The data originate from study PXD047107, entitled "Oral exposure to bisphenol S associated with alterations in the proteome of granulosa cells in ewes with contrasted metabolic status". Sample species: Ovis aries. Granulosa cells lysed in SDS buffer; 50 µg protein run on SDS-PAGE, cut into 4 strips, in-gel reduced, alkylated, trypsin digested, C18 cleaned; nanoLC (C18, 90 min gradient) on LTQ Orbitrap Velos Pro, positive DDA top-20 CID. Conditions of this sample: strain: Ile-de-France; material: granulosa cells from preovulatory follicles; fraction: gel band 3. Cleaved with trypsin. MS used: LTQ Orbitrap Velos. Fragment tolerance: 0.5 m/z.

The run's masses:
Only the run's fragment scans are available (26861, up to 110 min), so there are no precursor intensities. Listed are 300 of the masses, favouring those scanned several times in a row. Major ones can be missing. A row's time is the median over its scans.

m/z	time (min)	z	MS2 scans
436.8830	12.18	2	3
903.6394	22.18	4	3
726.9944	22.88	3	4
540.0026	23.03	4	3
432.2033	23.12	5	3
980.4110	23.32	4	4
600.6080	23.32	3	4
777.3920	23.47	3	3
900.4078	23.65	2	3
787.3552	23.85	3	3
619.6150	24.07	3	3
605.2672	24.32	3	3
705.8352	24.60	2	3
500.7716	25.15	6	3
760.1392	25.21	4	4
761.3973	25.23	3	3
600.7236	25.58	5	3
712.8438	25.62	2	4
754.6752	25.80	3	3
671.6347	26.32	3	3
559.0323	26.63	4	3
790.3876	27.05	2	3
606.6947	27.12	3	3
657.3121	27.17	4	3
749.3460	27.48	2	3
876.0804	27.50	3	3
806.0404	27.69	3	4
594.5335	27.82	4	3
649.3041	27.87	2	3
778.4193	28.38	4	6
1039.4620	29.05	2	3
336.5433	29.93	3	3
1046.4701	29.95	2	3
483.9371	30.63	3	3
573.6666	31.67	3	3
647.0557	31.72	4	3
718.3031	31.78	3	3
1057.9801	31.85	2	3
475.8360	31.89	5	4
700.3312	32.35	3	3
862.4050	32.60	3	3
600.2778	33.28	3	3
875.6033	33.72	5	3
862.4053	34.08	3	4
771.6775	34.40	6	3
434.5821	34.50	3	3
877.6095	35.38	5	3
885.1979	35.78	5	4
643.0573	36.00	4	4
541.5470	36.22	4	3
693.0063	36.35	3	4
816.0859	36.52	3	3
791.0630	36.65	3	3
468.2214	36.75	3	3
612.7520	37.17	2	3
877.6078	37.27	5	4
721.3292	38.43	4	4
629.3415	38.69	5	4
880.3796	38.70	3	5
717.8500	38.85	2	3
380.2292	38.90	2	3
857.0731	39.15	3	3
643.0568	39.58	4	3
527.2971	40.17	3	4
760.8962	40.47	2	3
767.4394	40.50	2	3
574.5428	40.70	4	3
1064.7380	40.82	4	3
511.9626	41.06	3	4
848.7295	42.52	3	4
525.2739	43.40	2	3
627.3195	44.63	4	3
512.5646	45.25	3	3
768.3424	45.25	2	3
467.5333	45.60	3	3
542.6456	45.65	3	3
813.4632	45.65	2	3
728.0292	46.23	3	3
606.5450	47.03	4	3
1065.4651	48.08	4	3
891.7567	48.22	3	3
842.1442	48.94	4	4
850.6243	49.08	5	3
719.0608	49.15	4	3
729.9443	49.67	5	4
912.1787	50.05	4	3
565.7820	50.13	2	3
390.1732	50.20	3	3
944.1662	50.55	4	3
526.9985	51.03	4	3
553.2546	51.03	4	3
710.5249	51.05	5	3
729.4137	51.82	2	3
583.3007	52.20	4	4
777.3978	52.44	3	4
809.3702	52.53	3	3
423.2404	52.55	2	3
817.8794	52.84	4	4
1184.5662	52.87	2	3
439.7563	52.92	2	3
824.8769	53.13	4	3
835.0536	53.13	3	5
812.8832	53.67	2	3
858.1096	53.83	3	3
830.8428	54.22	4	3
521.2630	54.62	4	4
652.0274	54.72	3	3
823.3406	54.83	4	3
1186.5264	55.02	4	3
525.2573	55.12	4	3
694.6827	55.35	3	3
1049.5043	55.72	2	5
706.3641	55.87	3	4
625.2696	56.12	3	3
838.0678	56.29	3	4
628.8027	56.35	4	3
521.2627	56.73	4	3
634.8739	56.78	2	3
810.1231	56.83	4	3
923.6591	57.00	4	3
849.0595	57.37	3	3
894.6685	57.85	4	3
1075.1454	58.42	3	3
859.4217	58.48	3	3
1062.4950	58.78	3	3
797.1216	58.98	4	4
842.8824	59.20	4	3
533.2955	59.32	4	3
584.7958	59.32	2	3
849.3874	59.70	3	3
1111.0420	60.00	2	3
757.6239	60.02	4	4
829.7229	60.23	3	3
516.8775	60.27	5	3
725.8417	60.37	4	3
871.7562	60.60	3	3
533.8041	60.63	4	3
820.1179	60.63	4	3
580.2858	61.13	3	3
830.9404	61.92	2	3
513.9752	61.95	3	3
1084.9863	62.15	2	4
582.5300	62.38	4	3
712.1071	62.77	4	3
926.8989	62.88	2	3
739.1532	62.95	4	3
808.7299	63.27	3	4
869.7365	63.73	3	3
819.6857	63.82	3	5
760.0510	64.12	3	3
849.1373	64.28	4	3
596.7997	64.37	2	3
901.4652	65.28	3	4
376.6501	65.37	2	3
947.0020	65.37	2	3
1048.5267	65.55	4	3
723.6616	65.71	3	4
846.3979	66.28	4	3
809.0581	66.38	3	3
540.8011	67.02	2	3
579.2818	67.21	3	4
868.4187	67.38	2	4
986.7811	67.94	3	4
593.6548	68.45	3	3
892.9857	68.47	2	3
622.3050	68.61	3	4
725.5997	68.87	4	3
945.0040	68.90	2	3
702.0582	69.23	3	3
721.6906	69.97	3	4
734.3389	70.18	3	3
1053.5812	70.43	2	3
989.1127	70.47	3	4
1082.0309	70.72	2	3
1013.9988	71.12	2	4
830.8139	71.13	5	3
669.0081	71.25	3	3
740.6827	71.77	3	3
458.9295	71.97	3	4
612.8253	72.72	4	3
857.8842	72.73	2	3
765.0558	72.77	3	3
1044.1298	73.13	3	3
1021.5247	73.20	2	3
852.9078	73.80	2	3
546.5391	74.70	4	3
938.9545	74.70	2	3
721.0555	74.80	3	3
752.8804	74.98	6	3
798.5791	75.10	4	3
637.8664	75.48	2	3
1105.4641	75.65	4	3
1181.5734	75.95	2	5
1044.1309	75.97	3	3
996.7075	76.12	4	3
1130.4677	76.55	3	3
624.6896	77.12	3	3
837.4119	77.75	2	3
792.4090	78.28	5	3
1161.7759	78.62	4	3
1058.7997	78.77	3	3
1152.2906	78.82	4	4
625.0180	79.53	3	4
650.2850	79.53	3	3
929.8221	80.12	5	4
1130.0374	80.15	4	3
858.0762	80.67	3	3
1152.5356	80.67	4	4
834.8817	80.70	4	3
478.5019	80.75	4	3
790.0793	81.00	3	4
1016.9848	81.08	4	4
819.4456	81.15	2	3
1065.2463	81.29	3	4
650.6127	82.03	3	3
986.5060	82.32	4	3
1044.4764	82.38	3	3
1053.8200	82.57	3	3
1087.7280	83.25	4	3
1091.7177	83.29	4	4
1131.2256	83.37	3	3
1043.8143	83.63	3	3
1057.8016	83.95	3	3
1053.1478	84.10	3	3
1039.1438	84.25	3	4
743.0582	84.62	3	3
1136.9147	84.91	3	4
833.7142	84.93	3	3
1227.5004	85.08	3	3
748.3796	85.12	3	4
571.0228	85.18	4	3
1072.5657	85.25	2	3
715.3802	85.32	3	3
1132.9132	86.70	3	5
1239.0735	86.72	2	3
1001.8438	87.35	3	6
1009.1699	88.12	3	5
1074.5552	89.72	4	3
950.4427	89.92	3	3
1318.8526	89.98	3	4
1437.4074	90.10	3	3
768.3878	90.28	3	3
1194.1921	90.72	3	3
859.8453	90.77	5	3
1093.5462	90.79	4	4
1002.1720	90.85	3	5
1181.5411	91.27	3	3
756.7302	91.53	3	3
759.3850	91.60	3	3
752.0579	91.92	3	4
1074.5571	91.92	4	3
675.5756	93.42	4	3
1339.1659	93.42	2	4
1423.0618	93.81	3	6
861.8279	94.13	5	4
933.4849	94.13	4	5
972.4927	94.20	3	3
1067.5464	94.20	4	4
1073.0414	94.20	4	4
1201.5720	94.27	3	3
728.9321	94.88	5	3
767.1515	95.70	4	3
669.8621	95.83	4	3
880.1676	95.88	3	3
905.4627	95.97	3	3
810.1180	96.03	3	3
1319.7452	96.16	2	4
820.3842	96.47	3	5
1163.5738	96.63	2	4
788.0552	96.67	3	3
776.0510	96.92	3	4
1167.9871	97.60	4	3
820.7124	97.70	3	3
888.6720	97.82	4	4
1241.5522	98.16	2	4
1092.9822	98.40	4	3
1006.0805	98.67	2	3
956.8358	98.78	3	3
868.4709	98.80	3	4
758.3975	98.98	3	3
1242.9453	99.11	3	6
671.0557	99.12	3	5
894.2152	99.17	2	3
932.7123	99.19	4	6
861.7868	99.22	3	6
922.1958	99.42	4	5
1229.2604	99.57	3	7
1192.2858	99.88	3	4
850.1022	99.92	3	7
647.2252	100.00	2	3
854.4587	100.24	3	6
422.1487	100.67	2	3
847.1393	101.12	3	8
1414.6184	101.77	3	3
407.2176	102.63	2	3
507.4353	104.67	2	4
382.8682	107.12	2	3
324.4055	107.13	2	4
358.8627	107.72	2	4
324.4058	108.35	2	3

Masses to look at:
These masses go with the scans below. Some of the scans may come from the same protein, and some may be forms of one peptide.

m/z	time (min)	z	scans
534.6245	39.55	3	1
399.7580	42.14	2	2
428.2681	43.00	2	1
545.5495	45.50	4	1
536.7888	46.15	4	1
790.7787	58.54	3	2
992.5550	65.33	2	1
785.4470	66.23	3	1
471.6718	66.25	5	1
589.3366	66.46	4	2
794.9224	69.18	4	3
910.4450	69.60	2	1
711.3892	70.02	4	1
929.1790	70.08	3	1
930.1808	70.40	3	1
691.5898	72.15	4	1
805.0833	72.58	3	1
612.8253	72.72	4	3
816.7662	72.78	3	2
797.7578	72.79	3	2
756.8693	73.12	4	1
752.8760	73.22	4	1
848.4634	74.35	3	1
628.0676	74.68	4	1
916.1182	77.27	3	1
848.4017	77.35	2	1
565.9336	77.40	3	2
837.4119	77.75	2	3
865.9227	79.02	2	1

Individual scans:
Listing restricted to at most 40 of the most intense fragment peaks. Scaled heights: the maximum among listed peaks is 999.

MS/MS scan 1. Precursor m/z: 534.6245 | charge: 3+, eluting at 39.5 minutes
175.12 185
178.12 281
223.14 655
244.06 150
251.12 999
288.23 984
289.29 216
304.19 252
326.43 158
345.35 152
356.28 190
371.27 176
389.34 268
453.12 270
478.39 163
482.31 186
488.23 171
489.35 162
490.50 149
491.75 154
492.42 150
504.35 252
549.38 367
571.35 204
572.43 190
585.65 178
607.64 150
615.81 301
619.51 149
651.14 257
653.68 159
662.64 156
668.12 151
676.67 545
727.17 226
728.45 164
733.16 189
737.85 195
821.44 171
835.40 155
Fragment annotation: y3 +KNK at 389.34 | y13^2+ at 676.67 | y14^2+ +L at 733.16 | b2 +HL at 251.12 | b5 +AGL at 492.42 | b6 +G at 549.38 | b10^2+ at 482.31 | b12^2+ +ID(+21.98) at 607.64 | b14^2+ +KN at 728.45 | b3-H2O at 304.19 | a2 at 223.14 | y3-H2O or y10^3+ at 371.27 | b7 or b13-H2O^2+ at 662.64
Rank 1: HLAGLGLTEAIDKNK + a sodium ion in place of a proton (+21.982 Da) (site open)
Est. probability: 90%
Source protein: Serpin H1 (JEQ12_006379, A0A836CUZ5)

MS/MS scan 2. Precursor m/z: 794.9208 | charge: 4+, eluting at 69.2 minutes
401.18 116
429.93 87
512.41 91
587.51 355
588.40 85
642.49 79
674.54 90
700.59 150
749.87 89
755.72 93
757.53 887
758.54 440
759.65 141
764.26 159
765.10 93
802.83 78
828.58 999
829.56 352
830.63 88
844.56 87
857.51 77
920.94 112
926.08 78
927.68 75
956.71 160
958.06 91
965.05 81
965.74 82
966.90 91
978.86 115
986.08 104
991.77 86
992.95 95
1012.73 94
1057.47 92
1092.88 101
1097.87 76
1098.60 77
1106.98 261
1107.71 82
Fragment annotation: y3 +LLR at 401.18 | y5 +GE at 587.51 | y6 +L at 700.59 | y7 +G at 757.53 | y8 +A at 828.58 | y9 +H at 965.74 | y18^3+ at 674.54 | y27^3+ at 978.86 | b9 at 857.51 | b10 +V at 956.71 | b19^2+ at 992.95 | b20^2+ +E at 1057.47 | b21^2+ +V at 1106.98 | b21-H2O^2+ at 1097.87 | y4-H2O or b6-H2O at 512.41 | y5 iso1 at 588.40 | y7 iso1 at 758.54 | y8 iso1 at 829.56
Rank 1: AATASQAK(+57.02)AVLSAEQLRDDEVHAGLGELLR
Est. probability: 20%
Not ruled out: (+57.02)-AATASQAKAVLSAEQLRDDEVHAGLGELLR, probability 10%
Source protein: Serpin H1 (JEQ12_006379, A0A836CUZ5), if the peptide is right

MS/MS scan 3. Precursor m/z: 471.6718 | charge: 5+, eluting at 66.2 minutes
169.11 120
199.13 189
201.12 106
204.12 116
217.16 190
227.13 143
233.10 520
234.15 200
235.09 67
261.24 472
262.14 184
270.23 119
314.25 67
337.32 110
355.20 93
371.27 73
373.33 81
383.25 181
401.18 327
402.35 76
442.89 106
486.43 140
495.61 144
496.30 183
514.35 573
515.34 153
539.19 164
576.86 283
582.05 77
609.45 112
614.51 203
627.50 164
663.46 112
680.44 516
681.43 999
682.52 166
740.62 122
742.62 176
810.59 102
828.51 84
Fragment annotation: y7^2+ at 442.89 | y12^2+ at 742.62 | y12^3+ at 495.61 | y13^3+ +M at 539.19 | y14^3+ +I at 576.86 | y15^3+ +I at 614.51 | b2 +LS at 201.12 | b4 +SL at 401.18 | b5 +I at 514.35 | b6 +I at 627.50 | b6^2+ at 314.25 | b7 +I at 740.62 | y3-H2O at 371.27 | b3-H2O at 270.23 | b4-H2O at 383.25 | b5-H2O at 496.30 | b6-H2O at 609.45 | a4 at 373.33 | b4 iso1 at 402.35 | b5 iso1 at 515.34
Rank 1: LSSLIIIMPHHVEPLERLEK
Est. probability: 90%
Source protein: Serpin H1 (JEQ12_006379, A0A836CUZ5)

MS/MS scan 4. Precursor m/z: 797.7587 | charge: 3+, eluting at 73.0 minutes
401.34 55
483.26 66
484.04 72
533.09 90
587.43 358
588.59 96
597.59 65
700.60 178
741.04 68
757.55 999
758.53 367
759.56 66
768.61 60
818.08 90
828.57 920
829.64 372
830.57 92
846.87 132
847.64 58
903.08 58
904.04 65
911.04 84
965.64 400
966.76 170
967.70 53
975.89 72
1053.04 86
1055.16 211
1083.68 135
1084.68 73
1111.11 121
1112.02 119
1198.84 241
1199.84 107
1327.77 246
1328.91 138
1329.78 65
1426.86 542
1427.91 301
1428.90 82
Fragment annotation: y3 +LLR at 401.34 | y5 +GE at 587.43 | y6 +L at 700.60 | y7 +G at 757.55 | y8 +A at 828.57 | y9 +H at 965.64 | y9^2+ at 483.26 | y10^2+ +V at 533.09 | y11^2+ +E at 597.59 | y16^2+ at 911.04 | y17^2+ +E at 975.89 | y20^2+ +LSA at 1111.11 | b10 at 1083.68 | b11 +D at 1198.84 | b12 +E at 1327.77 | b13 +V at 1426.86 | b15^2+ +HA at 818.08 | b17^2+ +GL at 903.08 | b16^2+ or y15^2+ at 846.87 | y5 iso1 at 588.59 | y7 iso1 at 758.53 | y8 iso1 at 829.64 | y9 iso1 at 966.76 | b10 iso1 at 1084.68 | b11 iso1 at 1199.84 | b12 iso1 at 1328.91 | b13 iso1 at 1427.91
Rank 1: AVLSAEQLRDDEVHAGLGELLR
Est. probability: 99%
Source protein: Serpin H1 (JEQ12_006379, A0A836CUZ5)

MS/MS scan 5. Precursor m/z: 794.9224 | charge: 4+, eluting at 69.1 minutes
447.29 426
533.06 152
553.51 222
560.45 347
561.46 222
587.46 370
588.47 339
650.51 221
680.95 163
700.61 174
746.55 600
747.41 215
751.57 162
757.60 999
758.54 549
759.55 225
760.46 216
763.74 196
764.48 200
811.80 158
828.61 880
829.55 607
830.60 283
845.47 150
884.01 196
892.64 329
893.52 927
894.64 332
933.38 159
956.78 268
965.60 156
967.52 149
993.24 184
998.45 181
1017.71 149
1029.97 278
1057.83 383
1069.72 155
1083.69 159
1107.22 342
Fragment annotation: no ion series assigned
Rank 1: no reliable match

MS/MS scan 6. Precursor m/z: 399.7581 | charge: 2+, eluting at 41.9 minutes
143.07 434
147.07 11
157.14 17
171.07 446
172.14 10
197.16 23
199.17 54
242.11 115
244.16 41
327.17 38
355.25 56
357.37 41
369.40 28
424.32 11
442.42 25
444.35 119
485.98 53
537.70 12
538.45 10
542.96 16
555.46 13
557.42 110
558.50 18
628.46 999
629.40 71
Fragment annotation: y2 +PK at 244.16 | y3 +L at 357.37 | y4 +S at 444.35 | y5 +I at 557.42 | y6 +A at 628.46 | b2 +AV at 171.07 | b3 +A at 242.11 | b4 +I at 355.25 | b5 +S at 442.42 | a2 at 143.07 | y5 iso1 at 558.50 | y6 iso1 at 629.40
Rank 1: AVAISLPK
Est. probability: 99%
Source protein: Serpin H1 (JEQ12_006379, A0A836CUZ5)

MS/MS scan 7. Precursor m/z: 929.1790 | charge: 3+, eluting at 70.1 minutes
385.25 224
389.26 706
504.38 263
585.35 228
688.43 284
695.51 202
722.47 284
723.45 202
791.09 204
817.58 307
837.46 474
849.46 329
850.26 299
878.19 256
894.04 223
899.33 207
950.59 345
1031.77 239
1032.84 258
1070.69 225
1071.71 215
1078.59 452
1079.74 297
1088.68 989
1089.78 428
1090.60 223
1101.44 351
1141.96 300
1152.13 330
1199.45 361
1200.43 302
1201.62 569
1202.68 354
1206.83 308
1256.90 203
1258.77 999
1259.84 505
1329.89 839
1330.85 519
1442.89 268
Fragment annotation: y3 +KNK at 389.26 | y4 +D at 504.38 | y6 +AI at 688.43 | y7 +E at 817.58 | y9 +LT at 1031.77 | y10 +G at 1088.68 | y12 +GL at 1258.77 | y13 +A at 1329.89 | y14 +L at 1442.89 | y19^2+ at 1032.84 | y20^2+ +H at 1101.44 | b4 at 385.25 | b6 +VT at 585.35 | b7 +H at 722.47 | b8 +D at 837.46 | b9 +L at 950.59 | b10 +Q at 1078.59 | b11 +K at 1206.83 | b16^2+ at 849.46 | b17^2+ +G at 878.19 | b22^2+ at 1141.96 | b23^2+ +D at 1199.45 | y10-H2O at 1070.69 | y23-H2O^2+ at 1256.90 | y11 or y22^2+ at 1201.62 | b10 iso1 at 1079.74 | y10 iso1 at 1089.78 | y12 iso1 at 1259.84 | y13 iso1 at 1330.85
Rank 1: GVVEVTHDLQKHLAGLGLTEAIDKNK
Est. probability: 99%
Source protein: Serpin H1 (JEQ12_006379, A0A836CUZ5)

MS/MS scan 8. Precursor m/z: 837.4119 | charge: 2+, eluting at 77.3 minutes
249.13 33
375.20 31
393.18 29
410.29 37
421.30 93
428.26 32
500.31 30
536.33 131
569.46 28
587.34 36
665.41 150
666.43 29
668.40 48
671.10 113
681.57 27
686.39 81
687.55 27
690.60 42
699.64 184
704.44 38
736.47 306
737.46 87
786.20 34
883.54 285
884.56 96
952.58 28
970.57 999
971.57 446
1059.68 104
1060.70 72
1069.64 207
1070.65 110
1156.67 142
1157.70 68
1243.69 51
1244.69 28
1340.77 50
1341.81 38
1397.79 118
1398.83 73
Fragment annotation: y3 +FVR at 421.30 | y4 +D at 536.33 | y5 +E at 665.41 | y6 +A at 736.47 | y7 +F at 883.54 | y8 +S at 970.57 | y9 +V at 1069.64 | y10 +S at 1156.67 | y11 +S at 1243.69 | y12 +P at 1340.77 | y12^2+ at 671.10 | y13 +G at 1397.79 | y13^2+ at 699.64 | b7 at 704.44 | y8-H2O at 952.58 | y13-H2O^2+ at 690.60 | b5-H2O at 500.31 | b6-H2O at 587.34 | b7-H2O at 686.39 | a2 at 249.13 | y5 iso1 at 666.43 | b7-H2O iso1 at 687.55 | y6 iso1 at 737.46 | y7 iso1 at 884.56 | y8 iso1 at 971.57 | y9 iso1 at 1070.65 | y10 iso1 at 1157.70 | y11 iso1 at 1244.69 | y12 iso1 at 1341.81 | y13 iso1 at 1398.83
Rank 1: LYGPSSVSFAEDFVR
Est. probability: 99%
Source protein: Serpin H1 (JEQ12_006379, A0A836CUZ5)

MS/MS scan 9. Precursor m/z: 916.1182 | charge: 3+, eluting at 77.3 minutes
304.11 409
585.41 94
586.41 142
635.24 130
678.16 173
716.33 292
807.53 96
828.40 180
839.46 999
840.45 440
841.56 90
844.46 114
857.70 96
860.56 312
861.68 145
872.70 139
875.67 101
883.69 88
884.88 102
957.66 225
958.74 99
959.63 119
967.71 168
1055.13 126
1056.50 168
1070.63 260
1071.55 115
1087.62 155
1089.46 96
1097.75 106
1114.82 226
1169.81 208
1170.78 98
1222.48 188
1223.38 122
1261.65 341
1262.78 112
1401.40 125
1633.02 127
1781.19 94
Fragment annotation: y2 +ER at 304.11 | y6 at 839.46 | y7 +K at 967.71 | y8 +F at 1114.82 | y9 +F at 1261.65 | y15^3+ at 635.24 | b8 at 844.46 | b9 +L at 957.66 | b10 +L at 1070.63 | b11 +V at 1169.81 | b11^2+ at 585.41 | b15 at 1633.02 | b21^2+ at 1222.48 | y8-NH3 at 1097.75 | b13^2+ or y17^3+ at 678.16 | b6 or y18^3+ at 716.33 | y6 iso1 at 840.45 | b9 iso1 at 958.74 | b10 iso1 at 1071.55 | b11 iso1 at 1170.78 | y9 iso1 at 1262.78
Rank 1: DVERTDGALLVNAMFFKPHWDER
Est. probability: 99%
Source protein: Serpin H1 (JEQ12_006379, A0A836CUZ5)

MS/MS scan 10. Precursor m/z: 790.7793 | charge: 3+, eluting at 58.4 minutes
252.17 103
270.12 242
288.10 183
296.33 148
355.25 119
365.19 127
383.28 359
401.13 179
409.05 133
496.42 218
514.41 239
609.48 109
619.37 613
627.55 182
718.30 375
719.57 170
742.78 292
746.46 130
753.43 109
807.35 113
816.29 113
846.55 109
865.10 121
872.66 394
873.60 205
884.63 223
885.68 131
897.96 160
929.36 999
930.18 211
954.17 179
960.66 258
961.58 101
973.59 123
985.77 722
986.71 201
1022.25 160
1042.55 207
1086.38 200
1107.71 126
Relative to scan 3, this peptide measures about 15.99 Da heavier. Shared peaks include that scan's b4, b5, b6 and y12^2+.
Fragment annotation: y7 at 884.63 | y12^2+ at 742.78 | y13^2+ +M(+15.99) at 816.29 | y14^2+ +I at 872.66 | y15^2+ +I at 929.36 | y16^2+ +I at 985.77 | y17^2+ +L at 1042.55 | y19^3+ +SS at 753.43 | b3 +LSS at 288.10 | b4 +L at 401.13 | b5 +I at 514.41 | b6 +I at 627.55 | y18-H2O^3+ at 718.30 | b4-H2O at 383.28 | b5-H2O or b13^3+ at 496.42 | b6-H2O or b16^3+ at 609.48 | y7 iso1 at 885.68
Rank 1: LSSLIIIM(+15.99)PHHVEPLERLEK
Est. probability: 90%
Source protein: Serpin H1 (JEQ12_006379, A0A836CUZ5)

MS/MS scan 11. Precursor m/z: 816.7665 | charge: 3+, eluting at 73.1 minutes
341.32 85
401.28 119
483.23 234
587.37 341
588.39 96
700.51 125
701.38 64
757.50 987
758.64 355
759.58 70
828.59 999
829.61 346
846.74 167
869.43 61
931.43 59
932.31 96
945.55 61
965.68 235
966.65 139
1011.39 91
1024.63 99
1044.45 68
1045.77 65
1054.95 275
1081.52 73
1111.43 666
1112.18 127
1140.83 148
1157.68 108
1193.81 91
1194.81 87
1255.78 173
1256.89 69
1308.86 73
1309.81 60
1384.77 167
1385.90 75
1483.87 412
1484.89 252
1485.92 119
Relative to scan 4, this peptide measures about 57.02 Da heavier. The peaks in common include that scan's y3, y5, y6, y7, y8, y9, y9^2+ and y20^2+. Moved by the same mass, divided by the ion's charge: that scan's b10 to 1140.83, b11 to 1255.78, b12 to 1384.77, b13 to 1483.87, b15^2+ to 846.74.
Fragment annotation: y3 +LLR at 401.28 | y5 +GE at 587.37 | y6 +L at 700.51 | y7 +G at 757.50 | y8 +A at 828.59 | y9 +H at 965.68 | y9^2+ at 483.23 | y11 +EV at 1193.81 | y12 +D at 1308.86 | y18^2+ at 1011.39 | y19^2+ +S at 1054.95 | y20^2+ +L at 1111.43 | b3 +(+57.02)-AVL at 341.32 | b8 at 869.43 | b10 +RD at 1140.83 | b11 +D at 1255.78 | b12 +E at 1384.77 | b13 +V at 1483.87 | b15^2+ +HA at 846.74 | b17^2+ +GL at 931.43 | b19^2+ +GE at 1024.63 | b20^2+ +L at 1081.52 | y19-H2O^2+ at 1045.77 | y5 iso1 at 588.39 | y6 iso1 at 701.38 | y7 iso1 at 758.64 | y8 iso1 at 829.61 | y9 iso1 at 966.65 | b11 iso1 at 1256.89 | y12 iso1 at 1309.81 | b12 iso1 at 1385.90 | b13 iso1 at 1484.89
Rank 1: (+57.02)-AVLSAEQLRDDEVHAGLGELLR
Est. probability: 70%
Source protein: Serpin H1 (JEQ12_006379, A0A836CUZ5), if the peptide is right

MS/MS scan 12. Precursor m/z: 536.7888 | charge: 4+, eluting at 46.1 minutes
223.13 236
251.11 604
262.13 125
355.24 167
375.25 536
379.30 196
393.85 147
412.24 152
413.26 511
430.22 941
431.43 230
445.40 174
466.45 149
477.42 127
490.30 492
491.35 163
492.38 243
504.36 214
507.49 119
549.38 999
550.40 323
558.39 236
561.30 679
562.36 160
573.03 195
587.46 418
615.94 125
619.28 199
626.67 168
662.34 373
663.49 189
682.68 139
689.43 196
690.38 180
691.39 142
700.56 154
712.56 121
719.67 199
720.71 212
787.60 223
Relative to scan 1, the neutral mass is about 542.27 Da heavier. Recurring here: scan 1's b2, b5 and b6.
Fragment annotation: y2 +SR at 262.13 | y3 +L at 375.25 | y4 +D at 490.30 | y5 +A at 561.30 | y6 +K at 689.43 | y8^2+ +KN at 466.45 | b2 +HL at 251.11 | b4 +AG at 379.30 | b5 +L at 492.38 | b6 +G at 549.38 | b7 +L at 662.34 | a2 at 223.13 | y4 iso1 at 491.35 | b6 iso1 at 550.40 | y5 iso1 at 562.36 | b7 iso1 at 663.49
Rank 1: HLAGLGLTEAIDKNKADLSR, carrying a sodium ion in place of a proton (+21.982 Da) at an undetermined site
Est. probability: 90%
Source protein: Serpin H1 (JEQ12_006379, A0A836CUZ5)

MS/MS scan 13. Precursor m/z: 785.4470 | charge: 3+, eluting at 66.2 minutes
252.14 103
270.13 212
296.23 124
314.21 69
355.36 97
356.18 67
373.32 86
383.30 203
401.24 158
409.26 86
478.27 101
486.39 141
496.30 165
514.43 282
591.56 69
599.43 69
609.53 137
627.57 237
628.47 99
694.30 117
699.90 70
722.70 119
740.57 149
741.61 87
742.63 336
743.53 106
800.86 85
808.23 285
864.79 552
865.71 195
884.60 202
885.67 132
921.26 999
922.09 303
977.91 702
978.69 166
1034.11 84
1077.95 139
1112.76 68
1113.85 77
Same neutral mass as scan 3, in a different charge state and at about the same time. Shared peaks include scan 3's b4, b5, b6, b6^2+, b7 and y12^2+.
Fragment annotation: y7 at 884.60 | y9 +VE at 1112.76 | y12^2+ +PHH at 742.63 | y13^2+ +M at 808.23 | y14^2+ +I at 864.79 | y15^2+ +I at 921.26 | y16^2+ +I at 977.91 | y17^2+ +L at 1034.11 | y18^2+ +S at 1077.95 | b4 at 401.24 | b5 +I at 514.43 | b6 +I at 627.57 | b6^2+ at 314.21 | b7 +I at 740.57 | b3-H2O at 270.13 | b4-H2O at 383.30 | b5-H2O at 496.30 | b6-H2O at 609.53 | a4 at 373.32 | a5 at 486.39 | a6 at 599.43 | b6 iso1 at 628.47 | b7 iso1 at 741.61 | y7 iso1 at 885.67
Rank 1: LSSLIIIMPHHVEPLERLEK
Est. probability: 99%
Source protein: Serpin H1 (JEQ12_006379, A0A836CUZ5)

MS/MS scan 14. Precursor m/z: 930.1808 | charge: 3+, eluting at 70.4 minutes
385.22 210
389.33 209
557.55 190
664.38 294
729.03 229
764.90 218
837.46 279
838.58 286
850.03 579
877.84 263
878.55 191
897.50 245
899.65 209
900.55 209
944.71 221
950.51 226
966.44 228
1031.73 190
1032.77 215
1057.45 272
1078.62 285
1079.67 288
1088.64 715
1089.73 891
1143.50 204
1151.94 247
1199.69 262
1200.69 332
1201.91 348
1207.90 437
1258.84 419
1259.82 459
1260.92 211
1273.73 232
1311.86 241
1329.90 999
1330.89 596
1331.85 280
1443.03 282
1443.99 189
Fragment annotation: y3 +KNK at 389.33 | y9 at 1031.73 | y10 +G at 1088.64 | y11 +L at 1201.91 | y12 +G at 1258.84 | y13 +A at 1329.90 | y14 +L at 1443.03 | y19^2+ at 1032.77 | y21^2+ +TH at 1151.94 | b4 at 385.22 | b8 at 837.46 | b9 +L at 950.51 | b10 +Q at 1078.62 | b13^2+ +KHL at 729.03 | b14^2+ +A at 764.90 | y8-H2O at 900.55 | a6 at 557.55 | y13 iso1 at 1330.89 | y14 iso1 at 1443.99
Rank 1: GVVEVTHDLQKHLAGLGLTEAIDKNK isolated at M+3
Est. probability: 95%
Source protein: Serpin H1 (JEQ12_006379, A0A836CUZ5)

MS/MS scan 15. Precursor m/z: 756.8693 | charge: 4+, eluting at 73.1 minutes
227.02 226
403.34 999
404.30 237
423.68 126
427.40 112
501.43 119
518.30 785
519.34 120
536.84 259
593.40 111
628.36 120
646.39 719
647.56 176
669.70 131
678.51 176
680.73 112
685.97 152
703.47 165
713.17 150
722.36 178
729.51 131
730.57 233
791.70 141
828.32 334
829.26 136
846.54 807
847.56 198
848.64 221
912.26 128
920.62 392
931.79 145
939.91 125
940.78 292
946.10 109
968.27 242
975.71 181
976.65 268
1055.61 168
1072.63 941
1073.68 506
Fragment annotation: y3 +VER at 403.34 | y4 +D at 518.30 | y5 +K at 646.39 | y7 +VT at 846.54 | y8 +E at 975.71 | y9 +P at 1072.63 | y9^2+ at 536.84 | y10^2+ +L at 593.40 | y12^2+ +GK at 685.97 | b15^2+ at 828.32 | b17^2+ +GK at 920.62 | y5-H2O at 628.36 | y6-H2O at 729.51 | y9-NH3 at 1055.61 | y3 iso1 at 404.30 | y4 iso1 at 519.34 | y5 iso1 at 647.56 | y7 iso1 at 847.56 | y9 iso1 at 1073.68
Rank 1: SALQSINEWAAQTTDGKLPEVTKDVER and a calcium ion in place of two protons (+37.947 Da), position not fixed by the fragments
Est. probability: 40%
Source protein: Serpin H1 (JEQ12_006379, A0A836CUZ5), if the peptide is right

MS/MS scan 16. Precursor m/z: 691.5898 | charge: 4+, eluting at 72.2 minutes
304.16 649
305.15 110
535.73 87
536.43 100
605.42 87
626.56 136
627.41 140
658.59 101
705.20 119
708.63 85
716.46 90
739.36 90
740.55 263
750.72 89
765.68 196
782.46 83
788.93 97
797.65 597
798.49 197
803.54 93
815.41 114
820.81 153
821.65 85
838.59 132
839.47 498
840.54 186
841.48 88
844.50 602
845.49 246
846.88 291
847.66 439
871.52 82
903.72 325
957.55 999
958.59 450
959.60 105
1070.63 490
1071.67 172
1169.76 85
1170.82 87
Fragment annotation: y2 +ER at 304.16 | y4 +WD at 605.42 | y6 +PH at 839.47 | y10^2+ at 705.20 | y11^2+ +A at 740.55 | y12^2+ +N at 797.65 | y13^2+ +V at 846.88 | y14^2+ +L at 903.72 | b6 at 716.46 | b8 +GA at 844.50 | b9 +L at 957.55 | b10 +L at 1070.63 | b11 +V at 1169.76 | b20^3+ at 782.46 | b21^3+ +D at 820.81 | y6 iso1 at 840.54 | b8 iso1 at 845.49 | b9 iso1 at 958.59 | b10 iso1 at 1071.67
Rank 1: DVERTDGALLVNAM(+15.99)FFKPHWDER isolated at M+1
Est. probability: 98%
Source protein: Serpin H1 (JEQ12_006379, A0A836CUZ5)

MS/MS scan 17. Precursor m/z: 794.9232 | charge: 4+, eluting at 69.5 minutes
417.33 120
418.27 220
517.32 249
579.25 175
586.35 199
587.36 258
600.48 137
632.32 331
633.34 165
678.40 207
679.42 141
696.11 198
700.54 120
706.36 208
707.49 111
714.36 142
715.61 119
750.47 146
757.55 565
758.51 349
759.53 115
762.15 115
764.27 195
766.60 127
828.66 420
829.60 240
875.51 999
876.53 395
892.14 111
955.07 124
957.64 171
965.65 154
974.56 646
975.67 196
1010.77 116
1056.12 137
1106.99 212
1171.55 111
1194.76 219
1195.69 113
Fragment annotation: no ion series assigned
Rank 1: unidentified

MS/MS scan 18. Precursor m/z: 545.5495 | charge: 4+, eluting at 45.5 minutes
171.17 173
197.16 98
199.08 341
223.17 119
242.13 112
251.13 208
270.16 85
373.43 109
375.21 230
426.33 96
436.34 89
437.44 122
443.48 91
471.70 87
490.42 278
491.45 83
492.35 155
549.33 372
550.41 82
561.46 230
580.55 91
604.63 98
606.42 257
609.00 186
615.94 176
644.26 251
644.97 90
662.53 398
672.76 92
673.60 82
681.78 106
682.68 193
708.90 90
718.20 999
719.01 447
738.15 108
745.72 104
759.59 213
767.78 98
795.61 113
Fragment annotation: y3 +LSR at 375.21 | y4 +D at 490.42 | y5 +A at 561.46 | y10^2+ at 609.00 | y13^2+ +TEA at 759.59 | y19^3+ at 681.78 | b2 +HL at 251.13 | b5 +AGL at 492.35 | b6 +G at 549.33 | b7 +L at 662.53 | a2 at 223.17 | y4 iso1 at 491.45 | b6 iso1 at 550.41
Rank 1: HLAGLGLTEAIDKNK(+57.02)ADLSR
Est. probability: 30%
Not ruled out: HLAGLGLTEAIDK(+57.02)NKADLSR, probability 30%; HLAGLGLTEAID(+57.02)KNKADLSR, probability 5%; HLAGLGLTE(+57.02)AIDKNKADLSR, probability 5%
Source protein: Serpin H1 (JEQ12_006379, A0A836CUZ5), if the peptide is right

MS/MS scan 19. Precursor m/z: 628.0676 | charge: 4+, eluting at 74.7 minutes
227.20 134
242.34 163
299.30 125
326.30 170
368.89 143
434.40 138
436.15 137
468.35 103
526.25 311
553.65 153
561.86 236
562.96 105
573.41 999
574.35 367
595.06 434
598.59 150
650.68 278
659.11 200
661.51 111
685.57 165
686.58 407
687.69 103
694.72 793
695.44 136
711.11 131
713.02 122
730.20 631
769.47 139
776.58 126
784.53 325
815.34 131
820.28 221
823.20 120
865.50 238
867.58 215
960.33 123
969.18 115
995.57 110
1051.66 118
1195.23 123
Fragment annotation: y5 at 573.41 | y6 +L at 686.58 | y11^2+ at 595.06 | y12^2+ +Q at 659.11 | y13^2+ +A at 694.72 | y14^2+ +A at 730.20 | y15^2+ +W at 823.20 | y21^3+ at 784.53 | b8 at 865.50 | b9 +W at 1051.66 | b9^2+ at 526.25 | b12^2+ +AAQ at 661.51 | b15^2+ +TTD at 820.28 | b18^2+ +GKL at 969.18 | y13-H2O^2+ at 685.57 | b18-H2O^2+ at 960.33 | y5 iso1 at 574.35 | y6 iso1 at 687.69
Rank 1: SALQSINEWAAQTTDGKLPEVTK plus a sodium ion in place of a proton (+21.982 Da), site not determined
Est. probability: 40%
Source protein: Serpin H1 (JEQ12_006379, A0A836CUZ5), if the peptide is right

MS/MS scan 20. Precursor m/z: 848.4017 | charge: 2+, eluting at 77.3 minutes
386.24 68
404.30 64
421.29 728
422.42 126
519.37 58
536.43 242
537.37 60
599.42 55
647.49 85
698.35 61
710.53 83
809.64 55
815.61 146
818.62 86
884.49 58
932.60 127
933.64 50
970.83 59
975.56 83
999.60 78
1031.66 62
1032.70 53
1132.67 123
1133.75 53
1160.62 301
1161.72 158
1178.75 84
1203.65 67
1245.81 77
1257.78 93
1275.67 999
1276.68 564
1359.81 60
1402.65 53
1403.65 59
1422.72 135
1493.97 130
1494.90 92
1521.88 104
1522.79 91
Fragment annotation: no ion series assigned
Rank 1: unassigned

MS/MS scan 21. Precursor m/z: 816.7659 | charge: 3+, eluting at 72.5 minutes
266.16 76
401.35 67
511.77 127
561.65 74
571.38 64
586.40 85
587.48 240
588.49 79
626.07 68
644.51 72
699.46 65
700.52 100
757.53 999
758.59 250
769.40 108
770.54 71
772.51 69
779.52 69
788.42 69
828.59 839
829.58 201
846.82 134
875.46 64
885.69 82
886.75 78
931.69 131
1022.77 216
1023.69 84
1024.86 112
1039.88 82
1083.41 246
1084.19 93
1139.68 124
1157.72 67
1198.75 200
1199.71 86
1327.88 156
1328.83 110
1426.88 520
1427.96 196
Relative to scan 4, the neutral mass is about 57.02 Da heavier. The peaks in common include scan 4's b11, b12, b13, y3, y5, y6, y7 and y8. Shifted by that mass, divided by the ion's charge: that scan's b15^2+ to 846.82, b17^2+ to 931.69, y9 to 1022.77, y9^2+ to 511.77, y10^2+ to 561.65.
Fragment annotation: y3 +LLR at 401.35 | y5 +GE at 587.48 | y6 +L at 700.52 | y7 +G at 757.53 | y8 +A at 828.59 | y9 +H(+57.02) at 1022.77 | y9^2+ at 511.77 | y10^2+ +V at 561.65 | y11^2+ +E at 626.07 | y18^2+ at 1039.88 | y19^2+ +S at 1083.41 | y20^2+ +L at 1139.68 | b6 at 571.38 | b7 +Q at 699.46 | b11 at 1198.75 | b12 +E at 1327.88 | b13 +V at 1426.88 | b15^2+ +H(+57.02)A at 846.82 | b17^2+ +GL at 931.69 | b19^2+ +GE at 1024.86 | y5 iso1 at 588.49 | y7 iso1 at 758.59 | y8 iso1 at 829.58 | y9 iso1 at 1023.69 | b11 iso1 at 1199.71 | b12 iso1 at 1328.83 | b13 iso1 at 1427.96
Rank 1: AVLSAEQLRDDEVH(+57.02)AGLGELLR
Est. probability: 75%
Source protein: Serpin H1 (JEQ12_006379, A0A836CUZ5), if the peptide is right

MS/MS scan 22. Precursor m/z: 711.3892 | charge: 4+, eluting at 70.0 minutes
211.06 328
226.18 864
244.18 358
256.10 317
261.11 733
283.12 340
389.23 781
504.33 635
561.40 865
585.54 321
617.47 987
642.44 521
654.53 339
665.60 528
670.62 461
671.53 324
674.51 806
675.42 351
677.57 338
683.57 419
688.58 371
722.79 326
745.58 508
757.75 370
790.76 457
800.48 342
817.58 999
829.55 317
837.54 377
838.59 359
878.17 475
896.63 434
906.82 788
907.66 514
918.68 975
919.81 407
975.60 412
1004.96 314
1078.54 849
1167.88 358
Fragment annotation: y2 +NK at 261.11 | y3 +K at 389.23 | y4 +D at 504.33 | y5 +I at 617.47 | y6 +A at 688.58 | y7 +E at 817.58 | y8 +T at 918.68 | y13^2+ at 665.60 | y15^2+ +HL at 790.76 | y24^3+ at 896.63 | b3 +GVV at 256.10 | b6 +EVT at 585.54 | b8 +HD at 837.54 | b13^2+ at 757.75 | b16^2+ +AGL at 878.17 | b17^2+ +G at 906.82 | b10 or b20^2+ at 1078.54 | y8 iso1 at 919.81
Rank 1: GVVEVTHDLQK(+57.02)HLAGLGLTEAIDKNK
Est. probability: 50%
Not ruled out: GVVEVTHDLQKH(+57.02)LAGLGLTEAIDKNK, probability 15%
Source protein: Serpin H1 (JEQ12_006379, A0A836CUZ5), if the peptide is right

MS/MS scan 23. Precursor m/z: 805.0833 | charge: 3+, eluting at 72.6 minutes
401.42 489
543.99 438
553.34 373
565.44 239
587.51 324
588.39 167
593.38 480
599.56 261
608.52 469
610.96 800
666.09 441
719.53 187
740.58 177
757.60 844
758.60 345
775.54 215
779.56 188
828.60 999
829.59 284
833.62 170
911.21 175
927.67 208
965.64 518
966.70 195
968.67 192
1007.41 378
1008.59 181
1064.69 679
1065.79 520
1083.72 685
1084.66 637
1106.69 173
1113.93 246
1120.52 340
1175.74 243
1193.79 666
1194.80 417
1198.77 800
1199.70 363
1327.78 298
Relative to scan 4, the neutral mass is about 21.97 Da heavier. Shared peaks include scan 4's b10, b11, y3, y5, y7, y8 and y9. Moved by the same mass, divided by the ion's charge: that scan's y11^2+ to 608.52.
Fragment annotation: y3 +LLR at 401.42 | y5 +GE at 587.51 | y7 +GL at 757.60 | y8 +A at 828.60 | y9 +H at 965.64 | y10 +V at 1064.69 | y11^2+ +E(+21.98) at 608.52 | y12^2+ +D at 666.09 | b9 at 968.67 | b10 +D at 1083.72 | b11 +D at 1198.77 | b19^2+ at 1007.41 | b21^2+ +LL at 1120.52 | y7-NH3 at 740.58 | y11-H2O^2+ at 599.56 | b15^3+ or b6-H2O at 553.34 | y5 iso1 at 588.39 | y7 iso1 at 758.60 | y8 iso1 at 829.59 | y9 iso1 at 966.70 | b11 iso1 at 1199.70
Rank 1: AVLSAEQLRDDEVHAGLGELLR and a sodium ion in place of a proton (+21.982 Da), position not fixed by the fragments
Est. probability: 90%
Source protein: Serpin H1 (JEQ12_006379, A0A836CUZ5)

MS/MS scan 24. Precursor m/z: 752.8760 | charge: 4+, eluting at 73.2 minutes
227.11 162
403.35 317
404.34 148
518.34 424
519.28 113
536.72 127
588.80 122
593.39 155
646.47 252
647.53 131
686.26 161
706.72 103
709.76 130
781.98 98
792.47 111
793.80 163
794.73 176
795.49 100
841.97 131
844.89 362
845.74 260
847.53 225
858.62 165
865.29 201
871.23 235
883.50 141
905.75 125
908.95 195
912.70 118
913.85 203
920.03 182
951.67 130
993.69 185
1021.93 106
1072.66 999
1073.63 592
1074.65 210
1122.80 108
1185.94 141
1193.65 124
Fragment annotation: y3 +VER at 403.35 | y4 +D at 518.34 | y5 +K at 646.47 | y9 at 1072.66 | y10^2+ +L at 593.39 | y12^2+ +GK at 686.26 | y15^2+ +TTD at 844.89 | y16^2+ +Q at 908.95 | b11 at 1193.65 | b17^2+ at 912.70 | b8-H2O at 847.53 | b21-H2O^2+ or b10 at 1122.80 | y4 iso1 at 519.28 | y5 iso1 at 647.53 | y9 iso1 at 1073.63
Rank 1: SALQSINEWAAQTTDGKLPEVTKDVER + a sodium ion in place of a proton (+21.982 Da) (site open)
Est. probability: 40%
Source protein: Serpin H1 (JEQ12_006379, A0A836CUZ5), if the peptide is right

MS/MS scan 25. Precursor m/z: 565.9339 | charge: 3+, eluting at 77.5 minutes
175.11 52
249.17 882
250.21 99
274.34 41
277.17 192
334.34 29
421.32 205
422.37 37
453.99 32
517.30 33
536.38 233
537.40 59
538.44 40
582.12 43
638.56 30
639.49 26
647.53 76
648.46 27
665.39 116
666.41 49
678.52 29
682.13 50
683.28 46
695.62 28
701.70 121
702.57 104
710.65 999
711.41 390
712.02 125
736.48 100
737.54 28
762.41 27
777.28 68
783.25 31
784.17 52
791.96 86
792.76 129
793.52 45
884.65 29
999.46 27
Fragment annotation: no ion series assigned
Rank 1: unidentified

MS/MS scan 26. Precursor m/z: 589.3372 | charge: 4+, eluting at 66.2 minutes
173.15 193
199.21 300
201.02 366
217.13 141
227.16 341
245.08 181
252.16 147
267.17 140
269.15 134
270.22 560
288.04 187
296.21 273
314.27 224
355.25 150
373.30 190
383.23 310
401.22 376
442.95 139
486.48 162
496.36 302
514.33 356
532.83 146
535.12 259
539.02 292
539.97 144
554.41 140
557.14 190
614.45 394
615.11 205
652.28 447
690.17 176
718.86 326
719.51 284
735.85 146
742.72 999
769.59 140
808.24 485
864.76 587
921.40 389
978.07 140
The same neutral mass as scan 13, at another charge and at about the same time. The peaks in common include that scan's b4, b5, b6^2+, y12^2+, y13^2+, y14^2+ and y15^2+.
Fragment annotation: y7^2+ at 442.95 | y12^2+ at 742.72 | y13^2+ +M at 808.24 | y13^3+ at 539.02 | y14^2+ +I at 864.76 | y15^2+ +I at 921.40 | y15^3+ at 614.45 | y16^3+ +I at 652.28 | y18^3+ +SL at 718.86 | b2 +LS at 201.02 | b3 +S at 288.04 | b4 +L at 401.22 | b5 +I at 514.33 | b6^2+ +I at 314.27 | b13^2+ at 735.85 | b4-H2O at 383.23 | b5-H2O at 496.36 | a2 at 173.15
Rank 1: LSSLIIIMPHHVEPLERLEK
Est. probability: 90%
Source protein: Serpin H1 (JEQ12_006379, A0A836CUZ5)

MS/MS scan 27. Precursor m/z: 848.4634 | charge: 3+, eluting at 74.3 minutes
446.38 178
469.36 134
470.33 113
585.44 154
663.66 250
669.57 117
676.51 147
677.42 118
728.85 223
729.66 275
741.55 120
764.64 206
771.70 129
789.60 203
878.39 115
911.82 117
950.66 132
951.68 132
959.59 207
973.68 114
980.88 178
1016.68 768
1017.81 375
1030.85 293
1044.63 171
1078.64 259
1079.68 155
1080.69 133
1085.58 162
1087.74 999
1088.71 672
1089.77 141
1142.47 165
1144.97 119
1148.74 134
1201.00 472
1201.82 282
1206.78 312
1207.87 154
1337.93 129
Against scan 7, this peptide measures about 242.15 Da lighter. The peaks in common include that scan's b6, b9, b10, b11 and b17^2+. Moved by the same mass, divided by the ion's charge: scan 7's y6 to 446.38 (y4 here), y9 to 789.60 (y7 here), y12 to 1016.68 (y10 here), y13 to 1087.74 (y11 here), y19^2+ to 911.82 (y17^2+ here).
Fragment annotation: y4 at 446.38 | y6 +TE at 676.51 | y7 +L at 789.60 | y9 +LG at 959.59 | y10 +G at 1016.68 | y11 +A at 1087.74 | y13 +HL at 1337.93 | y13^2+ at 669.57 | y17^2+ at 911.82 | y19^2+ +TH at 1030.85 | y21^2+ +EV at 1144.97 | b6 at 585.44 | b9 +HDL at 950.66 | b10 +Q at 1078.64 | b11 +K at 1206.78 | b14^2+ +HLA at 764.64 | b17^2+ +GLG at 878.39 | b21^2+ at 1085.58 | b12-H2O^2+ at 663.66 | y10 iso1 at 1017.81 | b10 iso1 at 1079.68 | y11 iso1 at 1088.71 | b11 iso1 at 1207.87
Rank 1: GVVEVTHDLQKHLAGLGLTEAIDK
Est. probability: 99%
Source protein: Serpin H1 (JEQ12_006379, A0A836CUZ5)

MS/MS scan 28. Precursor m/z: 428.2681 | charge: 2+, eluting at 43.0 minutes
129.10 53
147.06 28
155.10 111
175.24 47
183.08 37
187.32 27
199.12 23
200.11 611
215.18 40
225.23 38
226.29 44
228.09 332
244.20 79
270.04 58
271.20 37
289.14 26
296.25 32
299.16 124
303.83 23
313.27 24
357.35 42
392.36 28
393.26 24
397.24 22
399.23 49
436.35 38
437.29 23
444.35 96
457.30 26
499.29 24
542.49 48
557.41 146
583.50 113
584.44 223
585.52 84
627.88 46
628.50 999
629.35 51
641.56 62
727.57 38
Against scan 6, this peptide measures about 57.02 Da heavier. The peaks in common include that scan's y2, y3, y4, y5 and y6. Shifted by that mass: that scan's b2 to 228.09, b3 to 299.16, b5 to 499.29.
Fragment annotation: y1 +K at 147.06 | y2 +P at 244.20 | y3 +L at 357.35 | y4 +S at 444.35 | y5 +I at 557.41 | y6 +A at 628.50 | y7 +V at 727.57 | b2 +(+57.02)-AV at 228.09 | b3 +A at 299.16 | b5 +IS at 499.29 | y2-H2O at 226.29 | a2 at 200.11 | a6 at 584.44 | y6 iso1 at 629.35
Rank 1: (+57.02)-AVAISLPK
Est. probability: 80%
Source protein: Serpin H1 (JEQ12_006379, A0A836CUZ5), if the peptide is right

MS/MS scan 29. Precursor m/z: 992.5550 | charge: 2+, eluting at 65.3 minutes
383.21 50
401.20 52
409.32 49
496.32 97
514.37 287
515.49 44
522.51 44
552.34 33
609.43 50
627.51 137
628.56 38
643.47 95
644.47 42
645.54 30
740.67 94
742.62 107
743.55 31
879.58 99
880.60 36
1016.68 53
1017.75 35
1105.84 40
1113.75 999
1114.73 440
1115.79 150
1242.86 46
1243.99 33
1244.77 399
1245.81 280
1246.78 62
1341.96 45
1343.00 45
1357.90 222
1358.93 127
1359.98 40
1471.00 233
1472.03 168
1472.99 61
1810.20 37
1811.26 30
Relative to scan 13, this peptide measures about 370.22 Da lighter. The peaks in common include scan 13's b6 and b7. Shifted by that mass: scan 13's y9 to 742.62 (y6 here).
Fragment annotation: y5 at 643.47 | y6 +V at 742.62 | y7 +H at 879.58 | y8 +H at 1016.68 | y9 +P at 1113.75 | y10 +M at 1244.77 | y11 +I at 1357.90 | b6 at 627.51 | b7 +I at 740.67 | b10 +MPH at 1105.84 | b11 +H at 1242.86 | b12 +V at 1341.96 | b16 at 1810.20 | b6-H2O at 609.43 | b5-H2O or y4-H2O at 496.32 | y4 or b5 at 514.37 | b13 or y12 at 1471.00 | b6 iso1 at 628.56 | y5 iso1 at 644.47 | y6 iso1 at 743.55 | y7 iso1 at 880.60 | y8 iso1 at 1017.75 | y9 iso1 at 1114.73 | b11 iso1 at 1243.99 | y10 iso1 at 1245.81 | b12 iso1 at 1343.00 | y11 iso1 at 1358.93 | b16 iso1 at 1811.26
Rank 1: LSSLIIIMPHHVEPLER
Est. probability: 99%
Source protein: Serpin H1 (JEQ12_006379, A0A836CUZ5)

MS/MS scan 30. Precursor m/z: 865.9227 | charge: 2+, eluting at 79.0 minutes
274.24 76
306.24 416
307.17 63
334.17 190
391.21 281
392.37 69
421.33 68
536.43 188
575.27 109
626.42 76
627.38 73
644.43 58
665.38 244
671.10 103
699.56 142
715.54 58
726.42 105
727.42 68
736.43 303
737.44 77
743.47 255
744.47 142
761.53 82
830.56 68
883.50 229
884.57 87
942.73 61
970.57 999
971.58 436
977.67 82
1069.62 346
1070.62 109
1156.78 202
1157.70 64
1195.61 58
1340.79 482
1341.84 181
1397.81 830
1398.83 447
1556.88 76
Relative to scan 8, the neutral mass is about 57.02 Da heavier. Shared peaks include that scan's y7, y8, y9, y10, y12, y12^2+, y13 and y13^2+. Shifted by that mass: scan 8's b7 to 761.53.
Fragment annotation: y2 +VR at 274.24 | y3 +F at 421.33 | y4 +D at 536.43 | y5 +E at 665.38 | y6 +A at 736.43 | y7 +F at 883.50 | y8 +S at 970.57 | y9 +V at 1069.62 | y10 +S at 1156.78 | y12 +PS at 1340.79 | y12^2+ at 671.10 | y13 +G at 1397.81 | y13^2+ at 699.56 | b2 +(+57.02)-LY at 334.17 | b3 +G at 391.21 | b5 +PS at 575.27 | b7 +SV at 761.53 | b11 at 1195.61 | b14 +DFV at 1556.88 | b6-H2O at 644.43 | b7-H2O at 743.47 | b8-H2O at 830.56 | b9-H2O at 977.67 | a2 at 306.24 | b3 iso1 at 392.37 | y6 iso1 at 737.44 | b7-H2O iso1 at 744.47 | y7 iso1 at 884.57 | y8 iso1 at 971.58 | y9 iso1 at 1070.62 | y10 iso1 at 1157.70 | y12 iso1 at 1341.84 | y13 iso1 at 1398.83
Rank 1: (+57.02)-LYGPSSVSFAEDFVR
Est. probability: 65%
Source protein: Serpin H1 (JEQ12_006379, A0A836CUZ5), if the peptide is right

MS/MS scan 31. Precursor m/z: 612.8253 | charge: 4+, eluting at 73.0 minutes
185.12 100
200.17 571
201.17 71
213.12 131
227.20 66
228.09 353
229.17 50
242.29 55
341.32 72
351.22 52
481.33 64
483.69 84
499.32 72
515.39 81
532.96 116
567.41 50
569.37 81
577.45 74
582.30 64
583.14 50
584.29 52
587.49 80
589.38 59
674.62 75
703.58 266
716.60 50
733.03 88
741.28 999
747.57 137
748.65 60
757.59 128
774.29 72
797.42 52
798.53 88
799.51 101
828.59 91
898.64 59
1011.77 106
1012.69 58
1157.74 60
Relative to scan 4, this peptide measures about 57.02 Da heavier. The peaks in common include scan 4's y5, y7, y8, y9^2+ and y10^2+.
Fragment annotation: y5 at 587.49 | y7 +GL at 757.59 | y8 +A at 828.59 | y9^2+ +H at 483.69 | y10^2+ +V at 532.96 | y18^3+ at 674.62 | y20^3+ +LS at 741.28 | y21^3+ +V at 774.29 | b2 +(+57.02)-AV at 228.09 | b3 +L at 341.32 | b5 +SA at 499.32 | y5-H2O at 569.37 | b5-H2O at 481.33 | a2 at 200.17 | y19^3+ or y13-H2O^2+ at 703.58
Rank 1: (+57.02)-AVLSAEQLRDDEVHAGLGELLR
Est. probability: 80%
Source protein: Serpin H1 (JEQ12_006379, A0A836CUZ5), if the peptide is right

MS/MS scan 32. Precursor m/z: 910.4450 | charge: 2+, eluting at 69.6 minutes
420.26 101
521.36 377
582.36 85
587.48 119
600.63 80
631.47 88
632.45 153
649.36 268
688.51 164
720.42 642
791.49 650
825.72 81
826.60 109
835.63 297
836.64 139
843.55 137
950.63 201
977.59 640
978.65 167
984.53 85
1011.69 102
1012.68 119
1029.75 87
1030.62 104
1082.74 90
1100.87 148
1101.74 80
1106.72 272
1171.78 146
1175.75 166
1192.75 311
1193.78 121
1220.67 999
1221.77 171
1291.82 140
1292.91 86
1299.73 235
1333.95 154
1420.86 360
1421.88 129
Fragment annotation: y4 at 420.26 | y5 +T at 521.36 | y6 +Q at 649.36 | y7 +A at 720.42 | y8 +A at 791.49 | y9 +W at 977.59 | y10 +E at 1106.72 | y11 +N at 1220.67 | y13 +SI at 1420.86 | b8 at 843.55 | b9 +W at 1029.75 | b11 +AA at 1171.78 | b12 +Q at 1299.73 | y6-H2O at 631.47 | y6-NH3 at 632.45 | b6-H2O at 582.36 | b8-NH3 at 826.60 | b9-H2O at 1011.69 | y9 iso1 at 978.65 | y11 iso1 at 1221.77 | y13 iso1 at 1421.88
Rank 1: SALQSINEWAAQTTDGK
Est. probability: 99%
Source protein: Serpin H1 (JEQ12_006379, A0A836CUZ5)

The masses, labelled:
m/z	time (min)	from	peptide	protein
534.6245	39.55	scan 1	HLAGLGLTEAIDKNK, carrying a sodium ion in place of a proton (+21.982 Da) at an undetermined site	Serpin H1 (A0A836CUZ5)
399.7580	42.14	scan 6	AVAISLPK	Serpin H1 (A0A836CUZ5)
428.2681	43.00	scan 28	(+57.02)-AVAISLPK (uncertain)	Serpin H1 (A0A836CUZ5), if the peptide is right
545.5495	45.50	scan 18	HLAGLGLTEAIDKNK(+57.02)ADLSR (only a guess)	Serpin H1 (A0A836CUZ5), if the peptide is right
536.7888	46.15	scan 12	HLAGLGLTEAIDKNKADLSR with a sodium ion in place of a proton (+21.982 Da); the site is not settled	Serpin H1 (A0A836CUZ5)
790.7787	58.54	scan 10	LSSLIIIM(+15.99)PHHVEPLERLEK	Serpin H1 (A0A836CUZ5)
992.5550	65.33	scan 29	LSSLIIIMPHHVEPLER	Serpin H1 (A0A836CUZ5)
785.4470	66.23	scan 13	LSSLIIIMPHHVEPLERLEK	Serpin H1 (A0A836CUZ5)
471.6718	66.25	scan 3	LSSLIIIMPHHVEPLERLEK	Serpin H1 (A0A836CUZ5)
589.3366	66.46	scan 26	LSSLIIIMPHHVEPLERLEK	Serpin H1 (A0A836CUZ5)
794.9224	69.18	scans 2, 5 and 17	AATASQAK(+57.02)AVLSAEQLRDDEVHAGLGELLR (only a guess)	Serpin H1 (A0A836CUZ5), if the peptide is right
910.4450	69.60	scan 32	SALQSINEWAAQTTDGK	Serpin H1 (A0A836CUZ5)
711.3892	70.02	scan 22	GVVEVTHDLQK(+57.02)HLAGLGLTEAIDKNK (only a guess)	Serpin H1 (A0A836CUZ5), if the peptide is right
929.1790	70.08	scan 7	GVVEVTHDLQKHLAGLGLTEAIDKNK	Serpin H1 (A0A836CUZ5)
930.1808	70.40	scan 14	GVVEVTHDLQKHLAGLGLTEAIDKNK isolated at M+3	Serpin H1 (A0A836CUZ5)
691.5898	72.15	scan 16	DVERTDGALLVNAM(+15.99)FFKPHWDER isolated at M+1	Serpin H1 (A0A836CUZ5)
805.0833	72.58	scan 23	AVLSAEQLRDDEVHAGLGELLR with a sodium ion in place of a proton (+21.982 Da) (unlocalised)	Serpin H1 (A0A836CUZ5)
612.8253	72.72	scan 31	(+57.02)-AVLSAEQLRDDEVHAGLGELLR (uncertain)	Serpin H1 (A0A836CUZ5), if the peptide is right
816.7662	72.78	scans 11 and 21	AVLSAEQLRDDEVH(+57.02)AGLGELLR (uncertain)	Serpin H1 (A0A836CUZ5), if the peptide is right
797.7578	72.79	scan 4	AVLSAEQLRDDEVHAGLGELLR	Serpin H1 (A0A836CUZ5)
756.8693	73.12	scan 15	SALQSINEWAAQTTDGKLPEVTKDVER with a calcium ion in place of two protons (+37.947 Da); the site is not settled (only a guess)	Serpin H1 (A0A836CUZ5), if the peptide is right
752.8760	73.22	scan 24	SALQSINEWAAQTTDGKLPEVTKDVER with a sodium ion in place of a proton (+21.982 Da) (unlocalised) (only a guess)	Serpin H1 (A0A836CUZ5), if the peptide is right
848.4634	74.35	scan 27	GVVEVTHDLQKHLAGLGLTEAIDK	Serpin H1 (A0A836CUZ5)
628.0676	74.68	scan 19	SALQSINEWAAQTTDGKLPEVTK and a sodium ion in place of a proton (+21.982 Da), position not fixed by the fragments (only a guess)	Serpin H1 (A0A836CUZ5), if the peptide is right
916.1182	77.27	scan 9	DVERTDGALLVNAMFFKPHWDER	Serpin H1 (A0A836CUZ5)
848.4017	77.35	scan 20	not assigned	-
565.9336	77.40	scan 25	not assigned	-
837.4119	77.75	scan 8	LYGPSSVSFAEDFVR	Serpin H1 (A0A836CUZ5)
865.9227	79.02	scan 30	(+57.02)-LYGPSSVSFAEDFVR (uncertain)	Serpin H1 (A0A836CUZ5), if the peptide is right

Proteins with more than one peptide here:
- Scans 1, 3, 4, 6, 7, 8, 9, 10, 12, 13, 14, 16, 23, 26, 27, 29 and 32: 11 peptides of Serpin H1 (JEQ12_006379, A0A836CUZ5). These scans cover residues 213-234, 252-266, 286-302, 309-331, 382-401 and 419-457 of its 536 residues. Scans 2, 11, 15, 18, 19, 21, 22, 24, 28, 30 and 31 may belong here too.